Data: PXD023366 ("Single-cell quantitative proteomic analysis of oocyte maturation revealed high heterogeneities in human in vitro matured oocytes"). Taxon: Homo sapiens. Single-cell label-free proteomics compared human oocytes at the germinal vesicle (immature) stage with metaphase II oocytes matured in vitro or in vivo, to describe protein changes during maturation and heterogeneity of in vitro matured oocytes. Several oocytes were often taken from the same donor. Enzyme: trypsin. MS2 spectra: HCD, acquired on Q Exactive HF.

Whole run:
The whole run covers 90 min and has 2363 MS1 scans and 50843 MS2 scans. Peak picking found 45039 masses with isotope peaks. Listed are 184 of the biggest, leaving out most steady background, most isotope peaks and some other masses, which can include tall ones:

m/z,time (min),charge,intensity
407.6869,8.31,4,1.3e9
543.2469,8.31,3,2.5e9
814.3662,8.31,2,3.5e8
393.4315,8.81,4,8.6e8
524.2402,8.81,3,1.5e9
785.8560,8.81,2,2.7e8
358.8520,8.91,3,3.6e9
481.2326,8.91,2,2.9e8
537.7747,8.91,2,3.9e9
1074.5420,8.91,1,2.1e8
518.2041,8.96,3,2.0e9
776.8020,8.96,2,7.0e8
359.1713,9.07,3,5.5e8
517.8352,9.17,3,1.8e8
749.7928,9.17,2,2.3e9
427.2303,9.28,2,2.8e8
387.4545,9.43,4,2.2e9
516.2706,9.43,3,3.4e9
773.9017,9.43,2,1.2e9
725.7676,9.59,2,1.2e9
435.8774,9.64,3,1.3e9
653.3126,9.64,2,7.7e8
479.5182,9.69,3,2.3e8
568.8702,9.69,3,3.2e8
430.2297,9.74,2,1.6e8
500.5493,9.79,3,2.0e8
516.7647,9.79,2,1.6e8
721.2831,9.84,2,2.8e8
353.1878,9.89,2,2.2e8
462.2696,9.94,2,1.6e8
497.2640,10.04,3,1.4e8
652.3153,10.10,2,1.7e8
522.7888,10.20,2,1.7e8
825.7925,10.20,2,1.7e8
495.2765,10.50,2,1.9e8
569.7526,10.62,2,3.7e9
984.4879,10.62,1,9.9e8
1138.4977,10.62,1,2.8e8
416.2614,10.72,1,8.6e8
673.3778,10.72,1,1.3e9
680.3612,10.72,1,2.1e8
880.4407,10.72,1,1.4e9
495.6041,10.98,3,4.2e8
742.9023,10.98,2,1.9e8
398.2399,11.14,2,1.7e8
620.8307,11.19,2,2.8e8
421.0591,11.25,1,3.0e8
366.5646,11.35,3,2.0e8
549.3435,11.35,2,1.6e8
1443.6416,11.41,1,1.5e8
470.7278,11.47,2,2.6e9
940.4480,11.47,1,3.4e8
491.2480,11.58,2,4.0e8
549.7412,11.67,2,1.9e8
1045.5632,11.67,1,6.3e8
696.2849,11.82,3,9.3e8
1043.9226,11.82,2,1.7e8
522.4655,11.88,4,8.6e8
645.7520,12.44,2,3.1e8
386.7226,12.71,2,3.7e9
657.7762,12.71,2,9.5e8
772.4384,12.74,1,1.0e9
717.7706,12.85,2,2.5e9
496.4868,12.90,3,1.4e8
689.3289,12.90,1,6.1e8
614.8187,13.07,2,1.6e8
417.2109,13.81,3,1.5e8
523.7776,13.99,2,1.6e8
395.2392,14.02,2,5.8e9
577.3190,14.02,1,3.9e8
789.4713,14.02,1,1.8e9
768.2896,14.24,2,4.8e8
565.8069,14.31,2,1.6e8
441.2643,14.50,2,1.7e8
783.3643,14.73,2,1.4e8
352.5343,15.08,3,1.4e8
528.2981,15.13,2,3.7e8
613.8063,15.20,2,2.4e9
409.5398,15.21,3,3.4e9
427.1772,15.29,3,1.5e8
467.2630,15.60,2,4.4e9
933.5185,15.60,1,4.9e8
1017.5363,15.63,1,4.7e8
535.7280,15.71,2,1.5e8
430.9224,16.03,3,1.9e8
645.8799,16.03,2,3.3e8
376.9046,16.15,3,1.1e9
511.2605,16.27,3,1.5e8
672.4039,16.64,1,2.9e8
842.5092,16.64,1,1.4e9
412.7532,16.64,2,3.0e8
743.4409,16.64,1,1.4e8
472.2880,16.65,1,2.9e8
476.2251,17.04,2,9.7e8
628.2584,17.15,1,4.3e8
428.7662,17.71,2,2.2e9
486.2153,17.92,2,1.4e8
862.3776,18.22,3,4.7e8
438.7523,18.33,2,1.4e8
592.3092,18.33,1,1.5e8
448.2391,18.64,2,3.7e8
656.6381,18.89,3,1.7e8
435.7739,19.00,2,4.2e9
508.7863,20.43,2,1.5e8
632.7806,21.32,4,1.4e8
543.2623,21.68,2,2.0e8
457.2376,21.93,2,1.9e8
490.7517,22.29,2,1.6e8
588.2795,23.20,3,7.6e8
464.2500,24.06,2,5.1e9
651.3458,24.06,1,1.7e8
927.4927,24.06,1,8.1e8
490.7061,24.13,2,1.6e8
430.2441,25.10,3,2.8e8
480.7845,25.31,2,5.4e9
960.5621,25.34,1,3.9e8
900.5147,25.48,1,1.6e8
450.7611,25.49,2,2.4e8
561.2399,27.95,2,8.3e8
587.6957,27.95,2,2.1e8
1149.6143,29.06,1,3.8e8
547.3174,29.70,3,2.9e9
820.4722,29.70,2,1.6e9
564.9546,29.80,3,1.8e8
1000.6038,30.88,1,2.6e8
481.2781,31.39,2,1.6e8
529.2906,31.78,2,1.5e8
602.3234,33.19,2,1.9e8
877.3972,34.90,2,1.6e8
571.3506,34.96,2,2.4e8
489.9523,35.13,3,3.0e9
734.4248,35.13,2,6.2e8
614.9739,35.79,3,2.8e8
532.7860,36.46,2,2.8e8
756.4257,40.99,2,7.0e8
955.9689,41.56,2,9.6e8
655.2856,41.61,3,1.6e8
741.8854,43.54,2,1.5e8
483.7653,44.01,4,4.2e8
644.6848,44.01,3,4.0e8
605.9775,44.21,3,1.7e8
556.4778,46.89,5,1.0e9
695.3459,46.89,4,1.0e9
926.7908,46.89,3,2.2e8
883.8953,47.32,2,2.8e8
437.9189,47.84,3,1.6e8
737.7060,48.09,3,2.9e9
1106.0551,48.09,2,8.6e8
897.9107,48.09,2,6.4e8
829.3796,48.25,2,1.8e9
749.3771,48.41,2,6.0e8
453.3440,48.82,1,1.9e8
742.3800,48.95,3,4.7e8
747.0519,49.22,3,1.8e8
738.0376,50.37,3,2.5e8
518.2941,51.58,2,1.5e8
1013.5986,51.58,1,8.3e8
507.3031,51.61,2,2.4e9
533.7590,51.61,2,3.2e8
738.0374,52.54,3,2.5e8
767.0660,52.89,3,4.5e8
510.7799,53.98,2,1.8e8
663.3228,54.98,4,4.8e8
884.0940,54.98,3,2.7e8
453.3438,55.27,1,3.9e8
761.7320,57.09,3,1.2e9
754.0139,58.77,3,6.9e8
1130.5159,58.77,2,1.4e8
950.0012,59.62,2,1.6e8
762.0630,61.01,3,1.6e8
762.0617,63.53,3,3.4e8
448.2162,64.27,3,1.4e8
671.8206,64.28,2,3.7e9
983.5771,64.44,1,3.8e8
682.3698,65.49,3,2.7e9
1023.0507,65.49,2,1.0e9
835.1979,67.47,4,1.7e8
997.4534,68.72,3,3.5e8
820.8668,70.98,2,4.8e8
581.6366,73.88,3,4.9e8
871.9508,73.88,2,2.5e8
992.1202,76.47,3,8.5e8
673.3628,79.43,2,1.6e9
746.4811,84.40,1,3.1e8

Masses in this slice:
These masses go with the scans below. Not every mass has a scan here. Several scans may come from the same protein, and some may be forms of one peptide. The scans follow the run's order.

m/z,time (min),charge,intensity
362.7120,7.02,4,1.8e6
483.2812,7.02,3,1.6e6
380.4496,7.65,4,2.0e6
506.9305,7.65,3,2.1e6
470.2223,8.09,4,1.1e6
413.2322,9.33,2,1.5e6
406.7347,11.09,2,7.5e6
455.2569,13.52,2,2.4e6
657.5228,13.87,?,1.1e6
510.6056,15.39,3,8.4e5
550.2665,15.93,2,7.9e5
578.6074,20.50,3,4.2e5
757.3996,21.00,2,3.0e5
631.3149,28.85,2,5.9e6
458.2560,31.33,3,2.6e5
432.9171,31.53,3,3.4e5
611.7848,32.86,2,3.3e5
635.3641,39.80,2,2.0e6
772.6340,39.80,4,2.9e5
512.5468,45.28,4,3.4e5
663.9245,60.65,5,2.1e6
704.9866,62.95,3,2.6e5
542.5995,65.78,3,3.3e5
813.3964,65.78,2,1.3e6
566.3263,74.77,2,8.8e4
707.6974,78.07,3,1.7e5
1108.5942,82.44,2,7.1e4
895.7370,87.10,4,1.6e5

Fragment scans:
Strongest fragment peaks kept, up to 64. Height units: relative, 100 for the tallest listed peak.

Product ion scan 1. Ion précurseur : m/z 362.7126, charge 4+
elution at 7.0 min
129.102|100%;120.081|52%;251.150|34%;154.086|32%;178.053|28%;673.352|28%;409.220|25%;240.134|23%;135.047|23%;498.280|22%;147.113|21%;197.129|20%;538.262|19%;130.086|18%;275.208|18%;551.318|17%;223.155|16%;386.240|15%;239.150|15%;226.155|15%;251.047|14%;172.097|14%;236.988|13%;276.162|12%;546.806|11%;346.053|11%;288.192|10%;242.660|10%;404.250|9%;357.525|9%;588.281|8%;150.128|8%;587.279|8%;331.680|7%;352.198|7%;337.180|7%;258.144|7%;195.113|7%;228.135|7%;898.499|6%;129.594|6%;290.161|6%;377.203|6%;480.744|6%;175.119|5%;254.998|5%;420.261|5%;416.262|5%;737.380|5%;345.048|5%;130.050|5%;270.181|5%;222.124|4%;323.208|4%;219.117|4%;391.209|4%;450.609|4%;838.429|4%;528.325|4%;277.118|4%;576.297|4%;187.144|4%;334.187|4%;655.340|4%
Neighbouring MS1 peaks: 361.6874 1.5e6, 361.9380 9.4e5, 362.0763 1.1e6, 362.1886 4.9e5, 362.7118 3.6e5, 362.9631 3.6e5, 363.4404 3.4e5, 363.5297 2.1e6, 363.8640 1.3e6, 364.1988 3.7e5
Leading candidate: VQKPPPKPGAATEK [0.99]
Fragment annotation:
m/z 129.102: y(1)-H2O
m/z 673.352: y(7)
m/z 498.280: y(10)^2
m/z 147.113: y(1)
m/z 130.086: y(1)-NH3
m/z 546.806: y(11)^2
m/z 337.180: y(7)^2
m/z 258.144: y(2)-H2O
m/z 228.135: b(2)
m/z 898.499: y(9)
m/z 377.203: y(3)
m/z 576.297: y(6)
m/z 655.340: y(7)-H2O
Looks chimeric with: HLTGEFEKK/3 at m/z 363.53, with b(2) 251.150, y(2) 275.208, b(3) 352.198, y(3) 404.250, b(4) 409.220, b(5) 538.262, y(4) 551.318, y(6) 737.380, y(7) 838.429

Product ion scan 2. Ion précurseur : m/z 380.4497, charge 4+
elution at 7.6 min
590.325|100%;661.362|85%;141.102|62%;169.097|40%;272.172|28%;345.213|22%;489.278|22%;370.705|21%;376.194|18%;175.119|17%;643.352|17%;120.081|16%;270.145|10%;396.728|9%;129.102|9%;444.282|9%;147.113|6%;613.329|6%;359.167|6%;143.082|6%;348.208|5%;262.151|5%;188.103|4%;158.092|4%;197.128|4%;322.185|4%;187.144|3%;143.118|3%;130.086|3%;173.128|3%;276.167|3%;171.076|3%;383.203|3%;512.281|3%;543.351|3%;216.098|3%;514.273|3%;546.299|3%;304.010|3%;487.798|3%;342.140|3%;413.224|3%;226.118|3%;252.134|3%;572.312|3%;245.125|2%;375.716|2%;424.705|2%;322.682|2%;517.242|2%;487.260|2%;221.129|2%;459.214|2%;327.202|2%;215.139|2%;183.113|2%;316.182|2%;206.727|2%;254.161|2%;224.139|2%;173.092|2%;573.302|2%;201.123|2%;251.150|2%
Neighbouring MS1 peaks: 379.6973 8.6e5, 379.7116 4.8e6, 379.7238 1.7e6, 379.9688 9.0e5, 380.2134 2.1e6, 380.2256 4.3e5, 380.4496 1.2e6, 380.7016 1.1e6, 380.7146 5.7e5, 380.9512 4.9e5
Leading candidate: ALHSDRPPSASQPR [0.90]
Fragment annotation:
m/z 272.172: y(2)
m/z 376.194: precursor-NH3^4
m/z 175.119: y(1)
m/z 158.092: y(1)-NH3
m/z 322.185: b(3)
m/z 383.203: y(3)-NH3
m/z 487.260: y(4)
m/z 254.161: y(2)-H2O

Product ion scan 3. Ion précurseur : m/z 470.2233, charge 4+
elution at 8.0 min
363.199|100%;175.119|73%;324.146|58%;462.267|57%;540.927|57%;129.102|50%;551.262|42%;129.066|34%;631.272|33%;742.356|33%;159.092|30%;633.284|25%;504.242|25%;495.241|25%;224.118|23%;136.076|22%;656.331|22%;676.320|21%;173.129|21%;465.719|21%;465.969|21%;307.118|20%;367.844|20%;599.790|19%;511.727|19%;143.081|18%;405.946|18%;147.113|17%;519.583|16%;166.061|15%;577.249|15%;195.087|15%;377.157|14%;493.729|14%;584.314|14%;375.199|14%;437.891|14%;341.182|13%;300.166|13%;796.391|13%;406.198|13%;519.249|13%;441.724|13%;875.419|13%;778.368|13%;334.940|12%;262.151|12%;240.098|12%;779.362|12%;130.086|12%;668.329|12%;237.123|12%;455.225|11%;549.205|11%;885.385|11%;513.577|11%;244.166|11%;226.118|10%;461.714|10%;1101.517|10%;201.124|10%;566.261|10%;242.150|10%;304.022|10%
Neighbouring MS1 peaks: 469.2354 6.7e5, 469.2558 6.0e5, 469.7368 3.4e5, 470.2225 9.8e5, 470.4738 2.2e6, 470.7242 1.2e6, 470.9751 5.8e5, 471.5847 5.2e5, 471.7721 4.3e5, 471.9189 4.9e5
Leading candidate: EQHGDLC[Carbamidomethyl]RPGEHVTSR [0.99]
Fragment annotation:
m/z 363.199: y(3)
m/z 175.119: y(1)
m/z 462.267: y(4)
m/z 540.927: y(14)^3
m/z 631.272: b(11)-H2O^2
m/z 742.356: y(13)^2
m/z 495.241: y(13)^3
m/z 656.331: y(11)^2
m/z 173.129: internal-VT-CO
m/z 465.719: precursor-H2O^4
m/z 465.969: precursor-NH3^4
m/z 599.790: y(10)^2
m/z 405.946: y(14)^4
m/z 195.087: internal-HG
m/z 377.157: b(3)-H2O
m/z 437.891: y(11)^3
m/z 300.166: y(5)^2
m/z 406.198: y(14)^4 iso1
m/z 441.724: y(8)^2
m/z 262.151: y(2)
m/z 240.098: b(2)-H2O
m/z 549.205: b(5)-H2O
m/z 201.124: internal-VT

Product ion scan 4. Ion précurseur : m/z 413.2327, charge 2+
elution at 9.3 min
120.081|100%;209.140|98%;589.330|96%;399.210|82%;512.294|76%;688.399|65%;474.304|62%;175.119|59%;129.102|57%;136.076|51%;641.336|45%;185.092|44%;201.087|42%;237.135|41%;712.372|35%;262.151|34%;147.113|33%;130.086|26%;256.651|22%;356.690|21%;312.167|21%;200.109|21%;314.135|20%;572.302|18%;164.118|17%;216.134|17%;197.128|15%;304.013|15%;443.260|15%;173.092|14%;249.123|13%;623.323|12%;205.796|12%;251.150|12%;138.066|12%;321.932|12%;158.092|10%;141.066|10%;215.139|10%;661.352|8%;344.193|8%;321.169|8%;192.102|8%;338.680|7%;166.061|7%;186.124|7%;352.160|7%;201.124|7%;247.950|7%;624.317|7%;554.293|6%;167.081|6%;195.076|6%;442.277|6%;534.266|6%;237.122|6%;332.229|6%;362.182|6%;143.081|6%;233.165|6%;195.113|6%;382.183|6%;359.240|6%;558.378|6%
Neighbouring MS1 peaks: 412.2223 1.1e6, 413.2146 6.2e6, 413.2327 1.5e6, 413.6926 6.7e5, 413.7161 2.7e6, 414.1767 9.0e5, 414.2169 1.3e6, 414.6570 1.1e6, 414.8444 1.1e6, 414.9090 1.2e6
Leading candidate: HVDISVR [0.95]
Fragment annotation:
m/z 209.140: a(2)
m/z 589.330: y(5)
m/z 688.399: y(6)
m/z 474.304: y(4)
m/z 175.119: y(1)
m/z 237.135: b(2)
m/z 572.302: y(5)-NH3
m/z 158.092: y(1)-NH3
m/z 344.193: y(3)-NH3
m/z 352.160: b(3)
m/z 534.266: b(5)-H2O

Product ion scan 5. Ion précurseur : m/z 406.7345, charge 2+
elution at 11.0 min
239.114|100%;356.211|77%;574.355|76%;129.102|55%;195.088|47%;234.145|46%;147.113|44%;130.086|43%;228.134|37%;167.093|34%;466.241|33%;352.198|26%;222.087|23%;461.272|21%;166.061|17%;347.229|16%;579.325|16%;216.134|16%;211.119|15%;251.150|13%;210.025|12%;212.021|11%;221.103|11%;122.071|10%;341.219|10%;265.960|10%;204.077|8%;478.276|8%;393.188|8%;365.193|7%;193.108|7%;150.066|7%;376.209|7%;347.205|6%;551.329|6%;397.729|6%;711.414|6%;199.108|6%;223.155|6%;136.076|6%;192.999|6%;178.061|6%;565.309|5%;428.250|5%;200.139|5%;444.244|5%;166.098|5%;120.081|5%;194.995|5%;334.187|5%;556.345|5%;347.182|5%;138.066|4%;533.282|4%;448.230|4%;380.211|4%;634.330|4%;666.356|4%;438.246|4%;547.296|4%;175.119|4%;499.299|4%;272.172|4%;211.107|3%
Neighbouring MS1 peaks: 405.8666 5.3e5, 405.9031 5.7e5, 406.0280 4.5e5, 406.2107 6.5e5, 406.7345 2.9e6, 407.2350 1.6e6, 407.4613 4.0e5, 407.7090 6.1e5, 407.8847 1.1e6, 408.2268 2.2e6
Leading candidate: HNITLSK [0.25] / HNITSLK [0.15] / THSGILGK [0.05]
Fragment annotation for the leading candidate:
m/z 129.102: y(1)-H2O
m/z 234.145: y(2)
m/z 147.113: y(1)
m/z 130.086: y(1)-NH3
m/z 466.241: b(4)
m/z 347.229: y(3)
m/z 579.325: b(5)
m/z 216.134: y(2)-H2O
m/z 365.193: b(3)
m/z 551.329: a(5)
m/z 397.729: precursor-H2O^2
m/z 347.182: b(3)-H2O
m/z 448.230: b(4)-H2O
m/z 666.356: b(6)
m/z 438.246: a(4)

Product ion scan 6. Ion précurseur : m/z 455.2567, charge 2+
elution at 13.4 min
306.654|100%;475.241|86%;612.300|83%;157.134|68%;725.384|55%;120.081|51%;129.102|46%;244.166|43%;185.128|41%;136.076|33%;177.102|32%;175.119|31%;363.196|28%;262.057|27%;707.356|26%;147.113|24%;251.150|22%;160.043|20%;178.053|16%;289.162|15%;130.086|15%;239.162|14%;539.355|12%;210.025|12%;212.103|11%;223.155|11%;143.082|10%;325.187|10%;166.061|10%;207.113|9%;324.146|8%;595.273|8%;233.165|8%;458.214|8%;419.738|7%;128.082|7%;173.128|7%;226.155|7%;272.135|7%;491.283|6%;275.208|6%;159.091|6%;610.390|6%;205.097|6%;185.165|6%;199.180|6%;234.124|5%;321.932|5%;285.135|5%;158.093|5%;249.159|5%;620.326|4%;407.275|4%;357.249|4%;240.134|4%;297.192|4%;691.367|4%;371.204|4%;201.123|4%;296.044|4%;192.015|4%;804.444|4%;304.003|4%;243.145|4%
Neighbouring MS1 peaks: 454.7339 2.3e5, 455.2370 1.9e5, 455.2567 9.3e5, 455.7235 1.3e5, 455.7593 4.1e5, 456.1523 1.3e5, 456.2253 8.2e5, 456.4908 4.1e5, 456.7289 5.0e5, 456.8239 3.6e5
Leading candidate: ALLHWNR [0.99]
Fragment annotation:
m/z 306.654: y(4)^2
m/z 475.241: y(3)
m/z 612.300: y(4)
m/z 157.134: a(2)
m/z 725.384: y(5)
m/z 185.128: b(2)
m/z 175.119: y(1)
m/z 363.196: y(5)^2
m/z 251.150: internal-LH
m/z 289.162: y(2)
m/z 223.155: internal-LH-CO
m/z 324.146: internal-HW
m/z 595.273: y(4)-NH3
m/z 458.214: y(3)-NH3
m/z 419.738: y(6)^2
m/z 272.135: y(2)-NH3
m/z 159.091: W immonium
m/z 158.093: y(1)-NH3

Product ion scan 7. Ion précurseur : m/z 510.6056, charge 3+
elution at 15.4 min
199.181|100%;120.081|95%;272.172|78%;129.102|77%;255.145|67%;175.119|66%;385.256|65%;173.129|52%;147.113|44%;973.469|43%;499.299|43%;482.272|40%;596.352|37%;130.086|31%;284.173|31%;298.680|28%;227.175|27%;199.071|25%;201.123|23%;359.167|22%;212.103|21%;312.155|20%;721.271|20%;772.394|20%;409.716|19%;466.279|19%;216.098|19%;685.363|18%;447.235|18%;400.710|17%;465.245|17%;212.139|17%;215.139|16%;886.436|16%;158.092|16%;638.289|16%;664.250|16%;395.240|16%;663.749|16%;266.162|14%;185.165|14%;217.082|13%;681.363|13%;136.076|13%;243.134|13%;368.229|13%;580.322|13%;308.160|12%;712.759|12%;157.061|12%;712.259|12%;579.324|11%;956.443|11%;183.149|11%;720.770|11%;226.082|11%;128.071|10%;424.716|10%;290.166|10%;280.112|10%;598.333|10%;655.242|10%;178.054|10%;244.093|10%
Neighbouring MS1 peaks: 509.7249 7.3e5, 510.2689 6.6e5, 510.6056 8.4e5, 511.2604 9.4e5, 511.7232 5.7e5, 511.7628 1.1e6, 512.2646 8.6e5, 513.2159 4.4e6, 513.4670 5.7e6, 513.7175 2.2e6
Leading candidate: LLESISNSSSNIHK via the M+1 peak [0.99]
Fragment annotation:
m/z 199.181: a(2)
m/z 129.102: y(1)-H2O
m/z 147.113: y(1)
m/z 973.469: y(9)
m/z 130.086: y(1)-NH3
m/z 284.173: y(2)
m/z 227.175: b(2)
m/z 772.394: y(7)
m/z 685.363: y(6)
m/z 886.436: y(8)
m/z 266.162: y(2)-H2O
m/z 580.322: y(5)-H2O
m/z 956.443: y(9)-NH3
m/z 598.333: y(5)

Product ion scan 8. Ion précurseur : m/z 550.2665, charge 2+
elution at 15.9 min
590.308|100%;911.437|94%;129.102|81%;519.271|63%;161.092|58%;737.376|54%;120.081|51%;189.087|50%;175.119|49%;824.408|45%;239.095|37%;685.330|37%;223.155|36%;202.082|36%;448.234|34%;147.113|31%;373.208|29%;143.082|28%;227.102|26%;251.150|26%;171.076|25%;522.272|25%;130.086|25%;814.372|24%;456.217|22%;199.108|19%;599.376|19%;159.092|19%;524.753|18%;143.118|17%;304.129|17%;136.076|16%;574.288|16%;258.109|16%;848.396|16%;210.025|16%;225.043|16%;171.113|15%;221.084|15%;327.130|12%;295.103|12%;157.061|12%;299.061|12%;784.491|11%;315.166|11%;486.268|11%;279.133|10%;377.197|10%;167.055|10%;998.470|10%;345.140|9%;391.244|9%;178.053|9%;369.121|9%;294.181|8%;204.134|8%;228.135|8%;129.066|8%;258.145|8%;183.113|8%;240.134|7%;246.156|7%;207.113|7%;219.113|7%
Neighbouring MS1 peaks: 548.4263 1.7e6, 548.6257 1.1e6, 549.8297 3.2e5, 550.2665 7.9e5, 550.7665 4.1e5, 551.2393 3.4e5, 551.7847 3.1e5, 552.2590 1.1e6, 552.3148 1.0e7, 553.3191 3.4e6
Leading candidate: TSSSFAAAMAR [0.99]
Fragment annotation:
m/z 590.308: y(6)
m/z 911.437: y(9)
m/z 519.271: y(5)
m/z 161.092: a(2)
m/z 737.376: y(7)
m/z 120.081: F immonium
m/z 189.087: b(2)
m/z 175.119: y(1)
m/z 824.408: y(8)
m/z 448.234: y(4)
m/z 143.082: internal-AA
m/z 171.076: b(2)-H2O
m/z 258.109: b(3)-H2O
m/z 377.197: y(3)
m/z 998.470: y(10)
m/z 345.140: b(4)-H2O
m/z 246.156: y(2)
m/z 219.113: internal-FA

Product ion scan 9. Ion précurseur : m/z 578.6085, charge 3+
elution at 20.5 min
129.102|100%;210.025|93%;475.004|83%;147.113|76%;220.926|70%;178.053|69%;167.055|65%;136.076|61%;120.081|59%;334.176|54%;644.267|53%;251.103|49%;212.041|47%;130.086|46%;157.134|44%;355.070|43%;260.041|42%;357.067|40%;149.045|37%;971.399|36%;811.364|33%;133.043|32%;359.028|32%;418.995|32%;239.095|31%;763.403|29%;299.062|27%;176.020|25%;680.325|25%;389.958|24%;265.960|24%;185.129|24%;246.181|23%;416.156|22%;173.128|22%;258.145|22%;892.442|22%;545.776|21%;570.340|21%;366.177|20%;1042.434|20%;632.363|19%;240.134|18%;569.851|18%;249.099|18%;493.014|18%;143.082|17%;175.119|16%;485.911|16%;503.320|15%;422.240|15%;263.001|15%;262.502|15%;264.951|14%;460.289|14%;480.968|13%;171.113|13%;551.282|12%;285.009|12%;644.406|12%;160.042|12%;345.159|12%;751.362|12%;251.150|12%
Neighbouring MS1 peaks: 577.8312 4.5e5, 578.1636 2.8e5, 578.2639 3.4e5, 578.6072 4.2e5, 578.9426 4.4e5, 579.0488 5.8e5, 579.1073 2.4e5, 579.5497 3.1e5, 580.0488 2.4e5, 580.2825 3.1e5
Leading candidate: YDHLDPTEMEKVEK [0.99]
Fragment annotation:
m/z 129.102: y(1)-H2O
m/z 147.113: y(1)
m/z 136.076: Y immonium
m/z 644.267: b(5)
m/z 251.103: a(2)
m/z 130.086: y(1)-NH3
m/z 763.403: y(6)
m/z 416.156: b(3)
m/z 258.145: y(2)-H2O
m/z 892.442: y(7)
m/z 545.776: y(9)^2
m/z 366.177: internal-DHL
m/z 632.363: y(5)
m/z 485.911: y(12)^3
m/z 503.320: y(4)

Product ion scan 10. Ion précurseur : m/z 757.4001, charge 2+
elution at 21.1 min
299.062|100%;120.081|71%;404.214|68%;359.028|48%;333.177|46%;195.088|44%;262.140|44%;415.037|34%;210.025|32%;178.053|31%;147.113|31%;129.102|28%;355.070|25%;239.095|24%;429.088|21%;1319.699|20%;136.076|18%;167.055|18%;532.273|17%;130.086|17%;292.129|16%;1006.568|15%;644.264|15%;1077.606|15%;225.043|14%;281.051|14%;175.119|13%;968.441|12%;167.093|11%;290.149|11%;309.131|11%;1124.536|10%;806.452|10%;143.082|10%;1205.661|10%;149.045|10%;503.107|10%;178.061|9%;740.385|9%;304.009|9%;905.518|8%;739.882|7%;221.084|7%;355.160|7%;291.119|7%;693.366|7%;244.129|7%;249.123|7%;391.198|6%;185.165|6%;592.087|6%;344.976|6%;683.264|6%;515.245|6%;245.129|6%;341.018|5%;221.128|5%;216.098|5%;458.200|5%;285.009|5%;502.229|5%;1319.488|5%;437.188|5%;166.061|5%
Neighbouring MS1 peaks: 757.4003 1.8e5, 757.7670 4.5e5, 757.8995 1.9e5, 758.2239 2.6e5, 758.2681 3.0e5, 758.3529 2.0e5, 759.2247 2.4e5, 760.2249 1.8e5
Leading candidate: GHNQATVLQNLYR [0.99]
Fragment annotation:
m/z 195.088: b(2)
m/z 1319.699: y(11)
m/z 136.076: Y immonium
m/z 532.273: b(10)^2
m/z 1006.568: y(8)
m/z 1077.606: y(9)
m/z 175.119: y(1)
m/z 167.093: a(2)
m/z 309.131: b(3)
m/z 806.452: y(6)
m/z 1205.661: y(10)
m/z 905.518: y(7)
m/z 291.119: b(3)-H2O
m/z 693.366: y(5)
m/z 437.188: b(4)

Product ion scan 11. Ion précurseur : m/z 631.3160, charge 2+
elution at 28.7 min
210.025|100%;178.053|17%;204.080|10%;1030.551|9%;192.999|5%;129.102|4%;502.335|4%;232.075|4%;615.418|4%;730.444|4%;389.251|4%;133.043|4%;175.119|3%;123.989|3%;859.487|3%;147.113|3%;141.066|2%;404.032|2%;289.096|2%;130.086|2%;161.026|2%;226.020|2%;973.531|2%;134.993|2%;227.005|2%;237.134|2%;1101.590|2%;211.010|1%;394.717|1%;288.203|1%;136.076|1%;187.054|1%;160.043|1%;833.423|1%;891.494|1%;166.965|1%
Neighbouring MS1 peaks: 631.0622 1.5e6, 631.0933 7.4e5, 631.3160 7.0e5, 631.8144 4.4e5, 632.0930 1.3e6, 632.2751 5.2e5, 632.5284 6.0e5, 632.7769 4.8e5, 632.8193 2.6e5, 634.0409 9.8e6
Leading candidate: C[Carbamidomethyl]AGNEDIITLR [0.99]
Fragment annotation:
m/z 204.080: a(2)
m/z 1030.551: y(9)
m/z 502.335: y(4)
m/z 232.075: b(2)
m/z 615.418: y(5)
m/z 730.444: y(6)
m/z 389.251: y(3)
m/z 133.043: a(1)
m/z 175.119: y(1)
m/z 859.487: y(7)
m/z 289.096: b(3)
m/z 973.531: y(8)
m/z 1101.590: y(10)
m/z 288.203: y(2)

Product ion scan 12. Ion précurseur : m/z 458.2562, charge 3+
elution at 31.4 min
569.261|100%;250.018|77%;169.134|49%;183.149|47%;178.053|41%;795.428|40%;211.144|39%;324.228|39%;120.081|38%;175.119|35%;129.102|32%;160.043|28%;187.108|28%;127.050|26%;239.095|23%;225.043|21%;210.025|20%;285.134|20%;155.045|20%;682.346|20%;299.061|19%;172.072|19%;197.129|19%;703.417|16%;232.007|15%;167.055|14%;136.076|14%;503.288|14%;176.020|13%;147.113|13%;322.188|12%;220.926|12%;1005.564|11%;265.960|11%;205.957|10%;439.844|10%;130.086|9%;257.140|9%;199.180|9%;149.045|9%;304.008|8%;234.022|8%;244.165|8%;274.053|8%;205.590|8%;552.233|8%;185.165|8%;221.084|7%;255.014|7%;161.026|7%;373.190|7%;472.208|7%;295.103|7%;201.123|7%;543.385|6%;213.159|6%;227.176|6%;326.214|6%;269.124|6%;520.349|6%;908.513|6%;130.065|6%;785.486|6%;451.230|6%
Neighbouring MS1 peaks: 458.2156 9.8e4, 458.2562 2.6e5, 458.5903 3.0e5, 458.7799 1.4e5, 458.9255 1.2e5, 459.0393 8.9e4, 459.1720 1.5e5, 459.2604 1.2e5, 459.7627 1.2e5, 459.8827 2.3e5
Leading candidate: GNPVPILIPC[Carbamidomethyl]HR [0.99]
Fragment annotation:
m/z 569.261: y(4)
m/z 795.428: y(6)
m/z 324.228: internal-PIL
m/z 175.119: y(1)
m/z 285.134: y(4)^2
m/z 155.045: b(2)-NH3
m/z 682.346: y(5)
m/z 172.072: b(2)
m/z 503.288: y(8)^2
m/z 1005.564: y(8)
m/z 552.233: y(4)-NH3
m/z 472.208: y(3)
m/z 269.124: b(3)
m/z 520.349: internal-PVPIL
m/z 908.513: y(7)

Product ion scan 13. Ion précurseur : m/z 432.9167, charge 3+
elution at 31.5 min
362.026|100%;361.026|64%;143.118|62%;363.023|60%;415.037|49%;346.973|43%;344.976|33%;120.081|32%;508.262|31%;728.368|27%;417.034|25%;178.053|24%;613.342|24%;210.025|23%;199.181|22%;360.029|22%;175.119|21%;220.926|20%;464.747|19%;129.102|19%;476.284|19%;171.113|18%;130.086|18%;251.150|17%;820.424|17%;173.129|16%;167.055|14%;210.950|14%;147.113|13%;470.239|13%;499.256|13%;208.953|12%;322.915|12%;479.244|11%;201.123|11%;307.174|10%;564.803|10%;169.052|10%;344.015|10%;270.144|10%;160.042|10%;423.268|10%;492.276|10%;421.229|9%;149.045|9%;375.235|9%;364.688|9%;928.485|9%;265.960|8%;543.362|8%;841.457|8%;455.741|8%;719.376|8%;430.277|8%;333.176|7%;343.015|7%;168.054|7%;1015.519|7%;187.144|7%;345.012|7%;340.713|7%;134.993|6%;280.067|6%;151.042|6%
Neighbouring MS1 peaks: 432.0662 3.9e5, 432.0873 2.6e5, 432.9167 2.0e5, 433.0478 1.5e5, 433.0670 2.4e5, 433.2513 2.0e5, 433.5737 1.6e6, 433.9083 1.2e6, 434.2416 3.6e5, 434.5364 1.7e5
Leading candidate: LLLHTIC[Carbamidomethyl]LGEK [0.90]
Fragment annotation:
m/z 199.181: a(2)
m/z 129.102: y(1)-H2O
m/z 130.086: y(1)-NH3
m/z 820.424: y(7)
m/z 147.113: y(1)
m/z 470.239: y(8)-H2O^2
m/z 479.244: y(8)^2
m/z 719.376: y(6)
m/z 333.176: y(3)

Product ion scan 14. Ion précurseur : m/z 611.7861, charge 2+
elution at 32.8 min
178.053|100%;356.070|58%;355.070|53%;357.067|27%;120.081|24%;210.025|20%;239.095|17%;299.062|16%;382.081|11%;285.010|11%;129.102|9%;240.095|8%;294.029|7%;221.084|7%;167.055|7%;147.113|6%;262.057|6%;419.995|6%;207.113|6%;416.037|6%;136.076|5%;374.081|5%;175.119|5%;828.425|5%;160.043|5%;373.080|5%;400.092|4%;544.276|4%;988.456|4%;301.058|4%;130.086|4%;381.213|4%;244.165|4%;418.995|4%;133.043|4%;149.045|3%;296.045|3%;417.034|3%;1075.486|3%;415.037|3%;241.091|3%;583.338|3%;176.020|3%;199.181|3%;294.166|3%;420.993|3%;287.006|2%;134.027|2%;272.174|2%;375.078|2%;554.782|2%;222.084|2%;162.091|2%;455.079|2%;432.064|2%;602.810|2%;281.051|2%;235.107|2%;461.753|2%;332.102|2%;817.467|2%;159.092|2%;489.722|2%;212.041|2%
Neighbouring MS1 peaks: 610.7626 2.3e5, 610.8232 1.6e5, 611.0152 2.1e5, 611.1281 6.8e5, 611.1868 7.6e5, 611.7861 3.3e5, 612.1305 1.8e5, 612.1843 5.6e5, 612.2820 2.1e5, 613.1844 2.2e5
Leading candidate: FSC[Carbamidomethyl]GNIYSFK [0.90]
Fragment annotation:
m/z 120.081: F immonium
m/z 129.102: y(1)-H2O
m/z 147.113: y(1)
m/z 207.113: a(2)
m/z 136.076: Y immonium
m/z 828.425: y(7)
m/z 544.276: y(4)
m/z 988.456: y(8)
m/z 130.086: y(1)-NH3
m/z 381.213: y(3)
m/z 133.043: C(cam) immonium
m/z 1075.486: y(9)
m/z 235.107: b(2)

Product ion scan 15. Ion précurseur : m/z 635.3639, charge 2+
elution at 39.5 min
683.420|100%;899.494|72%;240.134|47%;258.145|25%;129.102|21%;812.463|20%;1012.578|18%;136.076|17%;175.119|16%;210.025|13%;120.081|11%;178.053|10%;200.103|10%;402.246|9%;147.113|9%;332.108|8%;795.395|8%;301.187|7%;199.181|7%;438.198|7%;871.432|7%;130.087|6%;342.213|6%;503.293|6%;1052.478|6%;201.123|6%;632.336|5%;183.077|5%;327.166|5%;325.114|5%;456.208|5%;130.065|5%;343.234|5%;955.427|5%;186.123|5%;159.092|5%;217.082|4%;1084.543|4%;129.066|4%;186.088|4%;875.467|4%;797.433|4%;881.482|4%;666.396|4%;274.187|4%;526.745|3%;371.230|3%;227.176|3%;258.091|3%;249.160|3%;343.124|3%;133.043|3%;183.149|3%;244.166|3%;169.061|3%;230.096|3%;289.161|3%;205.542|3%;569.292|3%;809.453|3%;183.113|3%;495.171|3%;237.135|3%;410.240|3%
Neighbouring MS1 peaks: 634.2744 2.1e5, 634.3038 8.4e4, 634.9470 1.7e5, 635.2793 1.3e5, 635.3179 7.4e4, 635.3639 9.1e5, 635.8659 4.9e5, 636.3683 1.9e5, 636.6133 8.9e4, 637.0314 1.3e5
Leading candidate: GSLLSEPAIQVR [0.99]
Fragment annotation:
m/z 683.420: y(6)
m/z 899.494: y(8)
m/z 240.134: b(3)-H2O
m/z 258.145: b(3)
m/z 812.463: y(7)
m/z 1012.578: y(9)
m/z 175.119: y(1)
m/z 402.246: y(3)
m/z 199.181: internal-LL-CO
m/z 342.213: y(6)^2
m/z 201.123: internal-SL
m/z 343.234: a(4)
m/z 881.482: y(8)-H2O
m/z 666.396: y(6)-NH3
m/z 274.187: y(2)
m/z 371.230: b(4)
m/z 227.176: internal-LL
m/z 569.292: b(6)-H2O
m/z 183.113: internal-SL-H2O
m/z 410.240: internal-PAIQ
Looks chimeric with: TDDYLDQPC[Carbamidomethyl]YETINR/3 at m/z 634.95, with b(2) 217.082, y(2) 289.161, b(3) 332.108, b(4) 495.171, y(4) 503.293, y(5) 632.336, y(6) 795.395, y(7) 955.427, y(8) 1052.478

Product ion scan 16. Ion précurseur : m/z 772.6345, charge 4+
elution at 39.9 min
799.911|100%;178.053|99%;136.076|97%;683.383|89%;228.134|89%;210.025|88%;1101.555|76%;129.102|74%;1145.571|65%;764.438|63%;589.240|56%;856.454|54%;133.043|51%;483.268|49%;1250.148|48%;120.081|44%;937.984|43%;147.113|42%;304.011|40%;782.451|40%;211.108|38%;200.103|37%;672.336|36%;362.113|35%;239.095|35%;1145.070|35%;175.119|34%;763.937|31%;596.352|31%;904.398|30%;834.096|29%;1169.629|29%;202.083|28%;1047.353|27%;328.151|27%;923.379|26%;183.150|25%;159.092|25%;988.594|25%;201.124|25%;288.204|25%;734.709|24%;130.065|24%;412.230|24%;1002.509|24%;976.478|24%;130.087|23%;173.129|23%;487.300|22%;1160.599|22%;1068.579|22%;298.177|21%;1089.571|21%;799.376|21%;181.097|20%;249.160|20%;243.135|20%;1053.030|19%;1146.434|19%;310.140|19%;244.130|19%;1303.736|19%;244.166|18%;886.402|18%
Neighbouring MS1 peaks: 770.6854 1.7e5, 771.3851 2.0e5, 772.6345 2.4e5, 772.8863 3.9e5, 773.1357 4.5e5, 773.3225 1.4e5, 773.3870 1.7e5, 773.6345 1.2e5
Leading candidate: VQSNC[Carbamidomethyl]PLSPTEYLGEDKTSAQVSLAAGHK [0.99]
Fragment annotation:
m/z 799.911: y(16)^2
m/z 136.076: Y immonium
m/z 683.383: y(7)
m/z 228.134: b(2)
m/z 1101.555: y(21)^2
m/z 129.102: y(1)-H2O
m/z 1145.571: y(22)^2 iso1
m/z 764.438: y(8)-H2O
m/z 589.240: b(5)
m/z 856.454: y(17)^2
m/z 133.043: C(cam) immonium
m/z 483.268: y(5)
m/z 1250.148: y(24)^2
m/z 937.984: y(18)^2
m/z 147.113: y(1)
m/z 782.451: y(8)
m/z 211.108: b(2)-NH3
m/z 200.103: internal-AQ
m/z 362.113: internal-SNC[Carbamidomethyl]
m/z 1145.070: y(22)^2
m/z 596.352: y(6)
m/z 1169.629: y(12)
m/z 202.083: internal-SN
m/z 328.151: internal-PTE
m/z 201.124: internal-LS
m/z 734.709: y(21)^3
m/z 412.230: y(4)
m/z 1002.509: y(19)^2
m/z 130.087: y(1)-NH3
m/z 173.129: internal-LS-CO
m/z 1068.579: y(11)
m/z 298.177: internal-PLS
m/z 799.376: b(7)
m/z 1053.030: y(20)^2
m/z 310.140: internal-PTE-H2O
m/z 244.130: internal-DK
m/z 886.402: b(8)

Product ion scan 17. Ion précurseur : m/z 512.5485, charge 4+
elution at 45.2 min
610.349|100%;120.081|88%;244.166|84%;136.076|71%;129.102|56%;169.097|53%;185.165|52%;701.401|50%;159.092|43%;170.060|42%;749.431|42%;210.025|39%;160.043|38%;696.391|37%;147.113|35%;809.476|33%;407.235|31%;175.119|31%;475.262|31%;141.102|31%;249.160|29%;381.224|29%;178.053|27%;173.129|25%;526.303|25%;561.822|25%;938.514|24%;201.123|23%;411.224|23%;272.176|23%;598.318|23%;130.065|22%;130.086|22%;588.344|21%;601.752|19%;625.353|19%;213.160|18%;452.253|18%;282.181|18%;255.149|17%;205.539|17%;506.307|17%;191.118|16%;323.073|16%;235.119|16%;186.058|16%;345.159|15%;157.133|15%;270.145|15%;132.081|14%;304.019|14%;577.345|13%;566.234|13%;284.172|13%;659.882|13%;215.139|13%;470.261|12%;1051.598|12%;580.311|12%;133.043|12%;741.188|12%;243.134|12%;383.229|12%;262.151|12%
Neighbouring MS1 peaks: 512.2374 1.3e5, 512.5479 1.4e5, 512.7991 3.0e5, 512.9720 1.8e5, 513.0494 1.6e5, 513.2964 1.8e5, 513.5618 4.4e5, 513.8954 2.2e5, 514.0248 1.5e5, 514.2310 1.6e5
Leading candidate: ISSIQSIVPALEIANAHRK [0.98]
Fragment annotation:
m/z 610.349: y(11)^2
m/z 129.102: y(1)-H2O
m/z 696.391: y(6)
m/z 147.113: y(1)
m/z 809.476: y(7)
m/z 407.235: y(11)^3
m/z 173.129: a(2)
m/z 526.303: y(9)^2
m/z 561.822: y(10)^2
m/z 938.514: y(8)
m/z 201.123: b(2)
m/z 411.224: internal-PALE
m/z 598.318: b(6)-H2O
m/z 130.086: y(1)-NH3
m/z 625.353: y(5)
m/z 282.181: internal-PAL
m/z 270.145: b(3)-H2O
m/z 659.882: y(12)^2
m/z 1051.598: y(9)
m/z 383.229: b(4)-H2O

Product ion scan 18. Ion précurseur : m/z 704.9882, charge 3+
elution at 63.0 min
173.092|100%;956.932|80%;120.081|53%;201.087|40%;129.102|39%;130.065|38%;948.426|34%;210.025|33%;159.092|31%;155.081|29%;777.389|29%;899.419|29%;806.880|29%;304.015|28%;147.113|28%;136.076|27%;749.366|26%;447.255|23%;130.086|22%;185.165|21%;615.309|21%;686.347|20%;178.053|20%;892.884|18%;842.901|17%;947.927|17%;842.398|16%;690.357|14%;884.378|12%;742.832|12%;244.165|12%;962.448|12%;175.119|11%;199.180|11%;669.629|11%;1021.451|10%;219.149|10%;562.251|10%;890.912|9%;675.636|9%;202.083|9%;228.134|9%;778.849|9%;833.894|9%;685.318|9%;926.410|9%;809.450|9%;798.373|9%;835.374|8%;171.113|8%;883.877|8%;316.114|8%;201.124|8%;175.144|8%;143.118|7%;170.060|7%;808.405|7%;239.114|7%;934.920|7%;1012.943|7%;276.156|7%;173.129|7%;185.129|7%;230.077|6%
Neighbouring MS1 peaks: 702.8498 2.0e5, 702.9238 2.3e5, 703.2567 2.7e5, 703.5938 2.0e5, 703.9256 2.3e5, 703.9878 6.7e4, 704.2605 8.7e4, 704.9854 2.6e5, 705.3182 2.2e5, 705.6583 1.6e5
Leading candidate: AEDNADTLALVFEAPNQEK plus a potassium ion in place of a proton (+37.956 Da), site not determined [0.90]
Fragment annotation:
m/z 173.092: a(2)
m/z 956.932: y(17)^2
m/z 120.081: F immonium
m/z 201.087: b(2)
m/z 129.102: y(1)-H2O
m/z 948.426: y(17)-NH3^2
m/z 899.419: y(16)^2
m/z 806.880: y(14)^2
m/z 147.113: y(1)
m/z 749.366: y(13)^2
m/z 130.086: y(1)-NH3
m/z 615.309: y(5)
m/z 686.347: y(6)
m/z 842.901: y(15)^2 iso1
m/z 947.927: y(17)-H2O^2
m/z 842.398: y(15)^2
m/z 1021.451: y(18)^2
m/z 890.912: y(16)-NH3^2
m/z 202.083: internal-DN-CO
m/z 833.894: y(15)-NH3^2
m/z 798.373: y(14)-NH3^2
m/z 316.114: b(3)
m/z 1012.943: y(18)-NH3^2
m/z 276.156: y(2)
m/z 185.129: internal-LA
m/z 230.077: internal-DN

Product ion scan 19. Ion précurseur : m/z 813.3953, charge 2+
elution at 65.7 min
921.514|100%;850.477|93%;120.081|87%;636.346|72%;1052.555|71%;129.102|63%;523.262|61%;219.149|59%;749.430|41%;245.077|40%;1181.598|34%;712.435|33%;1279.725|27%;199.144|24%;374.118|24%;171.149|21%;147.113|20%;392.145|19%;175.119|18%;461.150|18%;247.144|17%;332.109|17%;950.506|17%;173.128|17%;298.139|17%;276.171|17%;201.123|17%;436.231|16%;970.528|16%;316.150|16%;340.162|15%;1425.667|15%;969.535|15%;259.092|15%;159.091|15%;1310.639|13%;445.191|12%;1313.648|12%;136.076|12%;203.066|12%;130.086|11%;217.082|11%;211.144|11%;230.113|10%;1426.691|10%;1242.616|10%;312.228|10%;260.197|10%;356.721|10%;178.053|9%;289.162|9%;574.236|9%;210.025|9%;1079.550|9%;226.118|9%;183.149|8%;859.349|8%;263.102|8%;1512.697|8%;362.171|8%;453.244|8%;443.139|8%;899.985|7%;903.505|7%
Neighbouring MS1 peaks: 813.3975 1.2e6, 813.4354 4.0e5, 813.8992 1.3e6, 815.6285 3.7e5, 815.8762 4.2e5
Leading candidate: LSDEEMATILSFNR [0.99]
Fragment annotation:
m/z 921.514: y(8)
m/z 850.477: y(7)
m/z 120.081: F immonium
m/z 636.346: y(5)
m/z 1052.555: y(9)
m/z 523.262: y(4)
m/z 749.430: y(6)
m/z 245.077: internal-DE
m/z 1181.598: y(10)
m/z 374.118: internal-DEE
m/z 175.119: y(1)
m/z 461.150: internal-SDEE
m/z 332.109: internal-SDE
m/z 173.128: a(2)
m/z 298.139: b(3)-H2O
m/z 201.123: b(2)
m/z 436.231: y(3)
m/z 316.150: b(3)
m/z 1425.667: y(12)
m/z 259.092: internal-EE
m/z 1310.639: y(11)
m/z 445.191: b(4)
m/z 203.066: internal-SD
m/z 217.082: internal-DE-CO
m/z 289.162: y(2)
m/z 574.236: b(5)
m/z 859.349: b(8)-H2O
m/z 1512.697: y(13)
m/z 903.505: y(8)-H2O

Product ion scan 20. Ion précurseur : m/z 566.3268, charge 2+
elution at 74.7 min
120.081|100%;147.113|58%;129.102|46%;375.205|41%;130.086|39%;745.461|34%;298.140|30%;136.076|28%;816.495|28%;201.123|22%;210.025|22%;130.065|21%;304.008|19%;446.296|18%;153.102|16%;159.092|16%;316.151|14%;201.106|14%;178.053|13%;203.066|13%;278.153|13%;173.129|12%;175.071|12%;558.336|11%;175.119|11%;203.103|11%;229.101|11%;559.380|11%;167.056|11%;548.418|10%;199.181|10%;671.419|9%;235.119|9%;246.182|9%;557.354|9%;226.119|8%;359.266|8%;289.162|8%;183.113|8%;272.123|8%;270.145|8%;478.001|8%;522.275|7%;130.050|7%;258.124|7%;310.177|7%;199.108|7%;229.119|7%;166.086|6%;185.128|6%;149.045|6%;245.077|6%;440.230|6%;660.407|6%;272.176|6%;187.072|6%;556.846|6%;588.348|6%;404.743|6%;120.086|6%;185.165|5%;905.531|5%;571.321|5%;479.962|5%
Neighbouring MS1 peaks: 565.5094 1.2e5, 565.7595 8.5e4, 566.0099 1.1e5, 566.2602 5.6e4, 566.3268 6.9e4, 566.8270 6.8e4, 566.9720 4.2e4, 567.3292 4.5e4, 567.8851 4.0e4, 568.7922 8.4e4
Leading candidate: DSLAWLSLVK [0.99]
Fragment annotation:
m/z 147.113: y(1)
m/z 129.102: y(1)-H2O
m/z 130.086: y(1)-NH3
m/z 745.461: y(6)
m/z 298.140: b(3)-H2O
m/z 816.495: y(7)
m/z 446.296: y(4)
m/z 159.092: W immonium
m/z 316.151: b(3)
m/z 203.066: b(2)
m/z 175.071: a(2)
m/z 559.380: y(5)
m/z 246.182: y(2)
m/z 359.266: y(3)

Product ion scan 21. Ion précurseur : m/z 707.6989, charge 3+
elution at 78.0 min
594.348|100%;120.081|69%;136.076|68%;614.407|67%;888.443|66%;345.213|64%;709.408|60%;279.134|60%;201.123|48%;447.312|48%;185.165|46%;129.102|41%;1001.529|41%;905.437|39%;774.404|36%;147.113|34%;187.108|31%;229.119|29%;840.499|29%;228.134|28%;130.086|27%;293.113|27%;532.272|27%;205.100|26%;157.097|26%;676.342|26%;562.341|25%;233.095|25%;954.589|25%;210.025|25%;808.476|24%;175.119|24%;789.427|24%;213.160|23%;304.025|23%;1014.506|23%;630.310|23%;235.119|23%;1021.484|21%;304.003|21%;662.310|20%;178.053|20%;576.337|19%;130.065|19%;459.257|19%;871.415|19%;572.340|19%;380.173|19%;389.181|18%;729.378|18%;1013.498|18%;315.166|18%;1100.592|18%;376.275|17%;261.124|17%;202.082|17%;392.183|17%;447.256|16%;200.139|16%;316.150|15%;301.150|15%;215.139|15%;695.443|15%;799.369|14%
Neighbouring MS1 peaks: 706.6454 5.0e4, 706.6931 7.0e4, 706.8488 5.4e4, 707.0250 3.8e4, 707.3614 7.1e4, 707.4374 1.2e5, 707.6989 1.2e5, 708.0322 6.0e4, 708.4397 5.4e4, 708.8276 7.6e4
Leading candidate: VSNLSEVYEVLNSDLNPTK [0.99]
Fragment annotation:
m/z 136.076: Y immonium
m/z 888.443: y(8)
m/z 345.213: y(3)
m/z 129.102: y(1)-H2O
m/z 1001.529: y(9)
m/z 774.404: y(7)
m/z 147.113: y(1)
m/z 187.108: b(2)
m/z 130.086: y(1)-NH3
m/z 630.310: b(6)
m/z 1021.484: b(9)
m/z 459.257: y(4)
m/z 871.415: y(8)-NH3
m/z 572.340: y(5)
m/z 729.378: b(7)
m/z 315.166: internal-SNL
m/z 1100.592: y(10)
m/z 392.183: internal-EVY
m/z 316.150: internal-SEV
m/z 301.150: b(3)

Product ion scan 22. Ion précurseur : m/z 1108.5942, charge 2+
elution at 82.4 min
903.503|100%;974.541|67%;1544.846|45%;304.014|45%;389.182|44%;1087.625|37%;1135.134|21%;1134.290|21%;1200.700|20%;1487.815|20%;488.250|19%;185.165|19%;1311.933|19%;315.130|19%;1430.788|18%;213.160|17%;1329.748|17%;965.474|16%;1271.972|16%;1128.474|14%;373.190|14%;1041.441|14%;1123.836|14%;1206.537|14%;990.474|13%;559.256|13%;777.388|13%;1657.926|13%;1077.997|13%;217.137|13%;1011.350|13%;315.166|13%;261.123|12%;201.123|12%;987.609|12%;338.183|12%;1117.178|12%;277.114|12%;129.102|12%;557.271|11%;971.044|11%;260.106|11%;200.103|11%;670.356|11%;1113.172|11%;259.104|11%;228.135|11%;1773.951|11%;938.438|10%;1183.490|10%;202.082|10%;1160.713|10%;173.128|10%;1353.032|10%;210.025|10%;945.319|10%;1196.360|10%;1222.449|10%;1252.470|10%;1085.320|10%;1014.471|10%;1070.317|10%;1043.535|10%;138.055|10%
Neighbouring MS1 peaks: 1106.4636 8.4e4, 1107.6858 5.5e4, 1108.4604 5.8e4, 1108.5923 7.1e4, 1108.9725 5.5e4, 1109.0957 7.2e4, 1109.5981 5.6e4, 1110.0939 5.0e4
Leading candidate: LMQADLGGTEILAPLQNIYR [0.99]
Fragment annotation:
m/z 903.503: y(7)
m/z 974.541: y(8)
m/z 1544.846: y(14)
m/z 1087.625: y(9)
m/z 1200.700: y(10)
m/z 1487.815: y(13)
m/z 315.130: internal-QAD
m/z 1430.788: y(12)
m/z 1329.748: y(11)
m/z 373.190: b(3)
m/z 559.256: b(5)
m/z 1657.926: y(15)
m/z 217.137: a(2)
m/z 338.183: y(2)
m/z 228.135: internal-LGG
m/z 1043.535: y(19)-NH3^2

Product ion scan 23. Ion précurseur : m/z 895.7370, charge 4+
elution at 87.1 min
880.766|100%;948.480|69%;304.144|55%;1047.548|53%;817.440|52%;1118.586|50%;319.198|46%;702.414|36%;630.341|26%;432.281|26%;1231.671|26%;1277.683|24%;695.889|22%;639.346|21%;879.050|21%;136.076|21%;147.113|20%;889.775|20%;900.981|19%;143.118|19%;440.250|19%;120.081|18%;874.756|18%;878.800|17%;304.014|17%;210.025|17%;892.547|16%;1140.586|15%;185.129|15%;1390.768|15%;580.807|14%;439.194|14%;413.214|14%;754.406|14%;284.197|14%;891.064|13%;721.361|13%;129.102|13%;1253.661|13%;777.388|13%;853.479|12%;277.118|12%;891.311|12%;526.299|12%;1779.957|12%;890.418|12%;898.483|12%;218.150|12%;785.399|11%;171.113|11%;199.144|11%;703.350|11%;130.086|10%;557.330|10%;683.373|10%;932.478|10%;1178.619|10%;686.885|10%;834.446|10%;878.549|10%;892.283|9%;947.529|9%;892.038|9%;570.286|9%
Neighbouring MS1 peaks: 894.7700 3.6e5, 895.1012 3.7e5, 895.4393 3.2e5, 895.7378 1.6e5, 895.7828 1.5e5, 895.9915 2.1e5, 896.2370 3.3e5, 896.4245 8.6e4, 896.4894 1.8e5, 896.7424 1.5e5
Leading candidate: GITSVVPSHQATVLLFEPSNGTLLAVMDGNVITAK [0.90]
Fragment annotation:
m/z 948.480: y(9)
m/z 1047.548: y(10)
m/z 817.440: y(8)
m/z 1118.586: y(11)
m/z 319.198: y(3)
m/z 702.414: y(7)
m/z 630.341: b(13)-H2O^2
m/z 432.281: y(4)
m/z 1231.671: y(12)
m/z 1277.683: b(13)
m/z 695.889: b(14)^2
m/z 639.346: b(13)^2
m/z 147.113: y(1)
m/z 900.981: y(18)^2
m/z 143.118: a(2)
m/z 440.250: b(5)-H2O
m/z 120.081: F immonium
m/z 185.129: internal-LA
m/z 1390.768: b(14)
m/z 580.807: b(12)-H2O^2
m/z 284.197: internal-LAV
m/z 129.102: y(1)-H2O
m/z 277.118: internal-FE
m/z 1779.957: b(17)
m/z 218.150: y(2)
m/z 171.113: b(2)
m/z 199.144: internal-VV
m/z 130.086: y(1)-NH3
m/z 557.330: b(6)
m/z 1178.619: b(12)
m/z 686.885: b(14)-H2O^2
m/z 570.286: internal-PSNGTL

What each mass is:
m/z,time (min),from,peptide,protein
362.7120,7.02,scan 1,VQKPPPKPGAATEK,H1-8
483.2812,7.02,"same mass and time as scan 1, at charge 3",VQKPPPKPGAATEK,H1-8
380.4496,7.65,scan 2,ALHSDRPPSASQPR,VWA5A
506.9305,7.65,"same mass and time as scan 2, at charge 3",ALHSDRPPSASQPR,VWA5A
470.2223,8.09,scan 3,EQHGDLC[Carbamidomethyl]RPGEHVTSR,MTMR3
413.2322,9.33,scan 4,HVDISVR,STK31
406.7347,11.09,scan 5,HNITLSK (only a guess),-
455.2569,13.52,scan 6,ALLHWNR,SEL1L
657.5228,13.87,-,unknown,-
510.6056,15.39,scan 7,LLESISNSSSNIHK via the M+1 peak,MAEL
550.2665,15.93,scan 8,TSSSFAAAMAR,CAD
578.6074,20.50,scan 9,YDHLDPTEMEKVEK,HSPA4L
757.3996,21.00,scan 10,GHNQATVLQNLYR,MAEL
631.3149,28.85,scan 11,C[Carbamidomethyl]AGNEDIITLR,PCNA
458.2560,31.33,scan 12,GNPVPILIPC[Carbamidomethyl]HR,MGMT
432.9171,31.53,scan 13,LLLHTIC[Carbamidomethyl]LGEK,NPM2
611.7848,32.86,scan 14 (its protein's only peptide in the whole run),FSC[Carbamidomethyl]GNIYSFK,ZAR1L (rests on one peptide)
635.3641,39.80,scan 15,GSLLSEPAIQVR,KIF13B
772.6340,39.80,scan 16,VQSNC[Carbamidomethyl]PLSPTEYLGEDKTSAQVSLAAGHK,VWA5A
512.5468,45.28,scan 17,ISSIQSIVPALEIANAHRK,HSPD1
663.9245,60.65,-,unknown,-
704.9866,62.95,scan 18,AEDNADTLALVFEAPNQEK with a potassium ion in place of a proton (+37.956 Da); the site is not settled,PCNA
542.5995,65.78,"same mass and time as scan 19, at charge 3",LSDEEMATILSFNR,AKR1B10 (or a close relative)
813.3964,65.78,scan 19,LSDEEMATILSFNR,AKR1B10 (or a close relative)
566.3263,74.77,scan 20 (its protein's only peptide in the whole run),DSLAWLSLVK,DERA (rests on one peptide)
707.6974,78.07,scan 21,VSNLSEVYEVLNSDLNPTK,PNLDC1
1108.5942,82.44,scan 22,LMQADLGGTEILAPLQNIYR,VWA5A
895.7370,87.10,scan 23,GITSVVPSHQATVLLFEPSNGTLLAVMDGNVITAK,CRYM

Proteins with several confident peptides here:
- Scans 2, 16 and 22: 3 peptides of von Willebrand factor A domain-containing protein 5A (VWA5A, O00534). These scans cover residues 195-223, 359-378 and 631-644 of its 786 residues.
- Scans 7 and 10: 2 peptides of Protein maelstrom homolog (MAEL, Q96JY0). These scans cover residues 189-201 and 396-409 of its 434 residues.
- Scans 11 and 18: 2 peptides of Proliferating cell nuclear antigen (PCNA, P12004). These scans cover residues 81-110 of its 261 residues.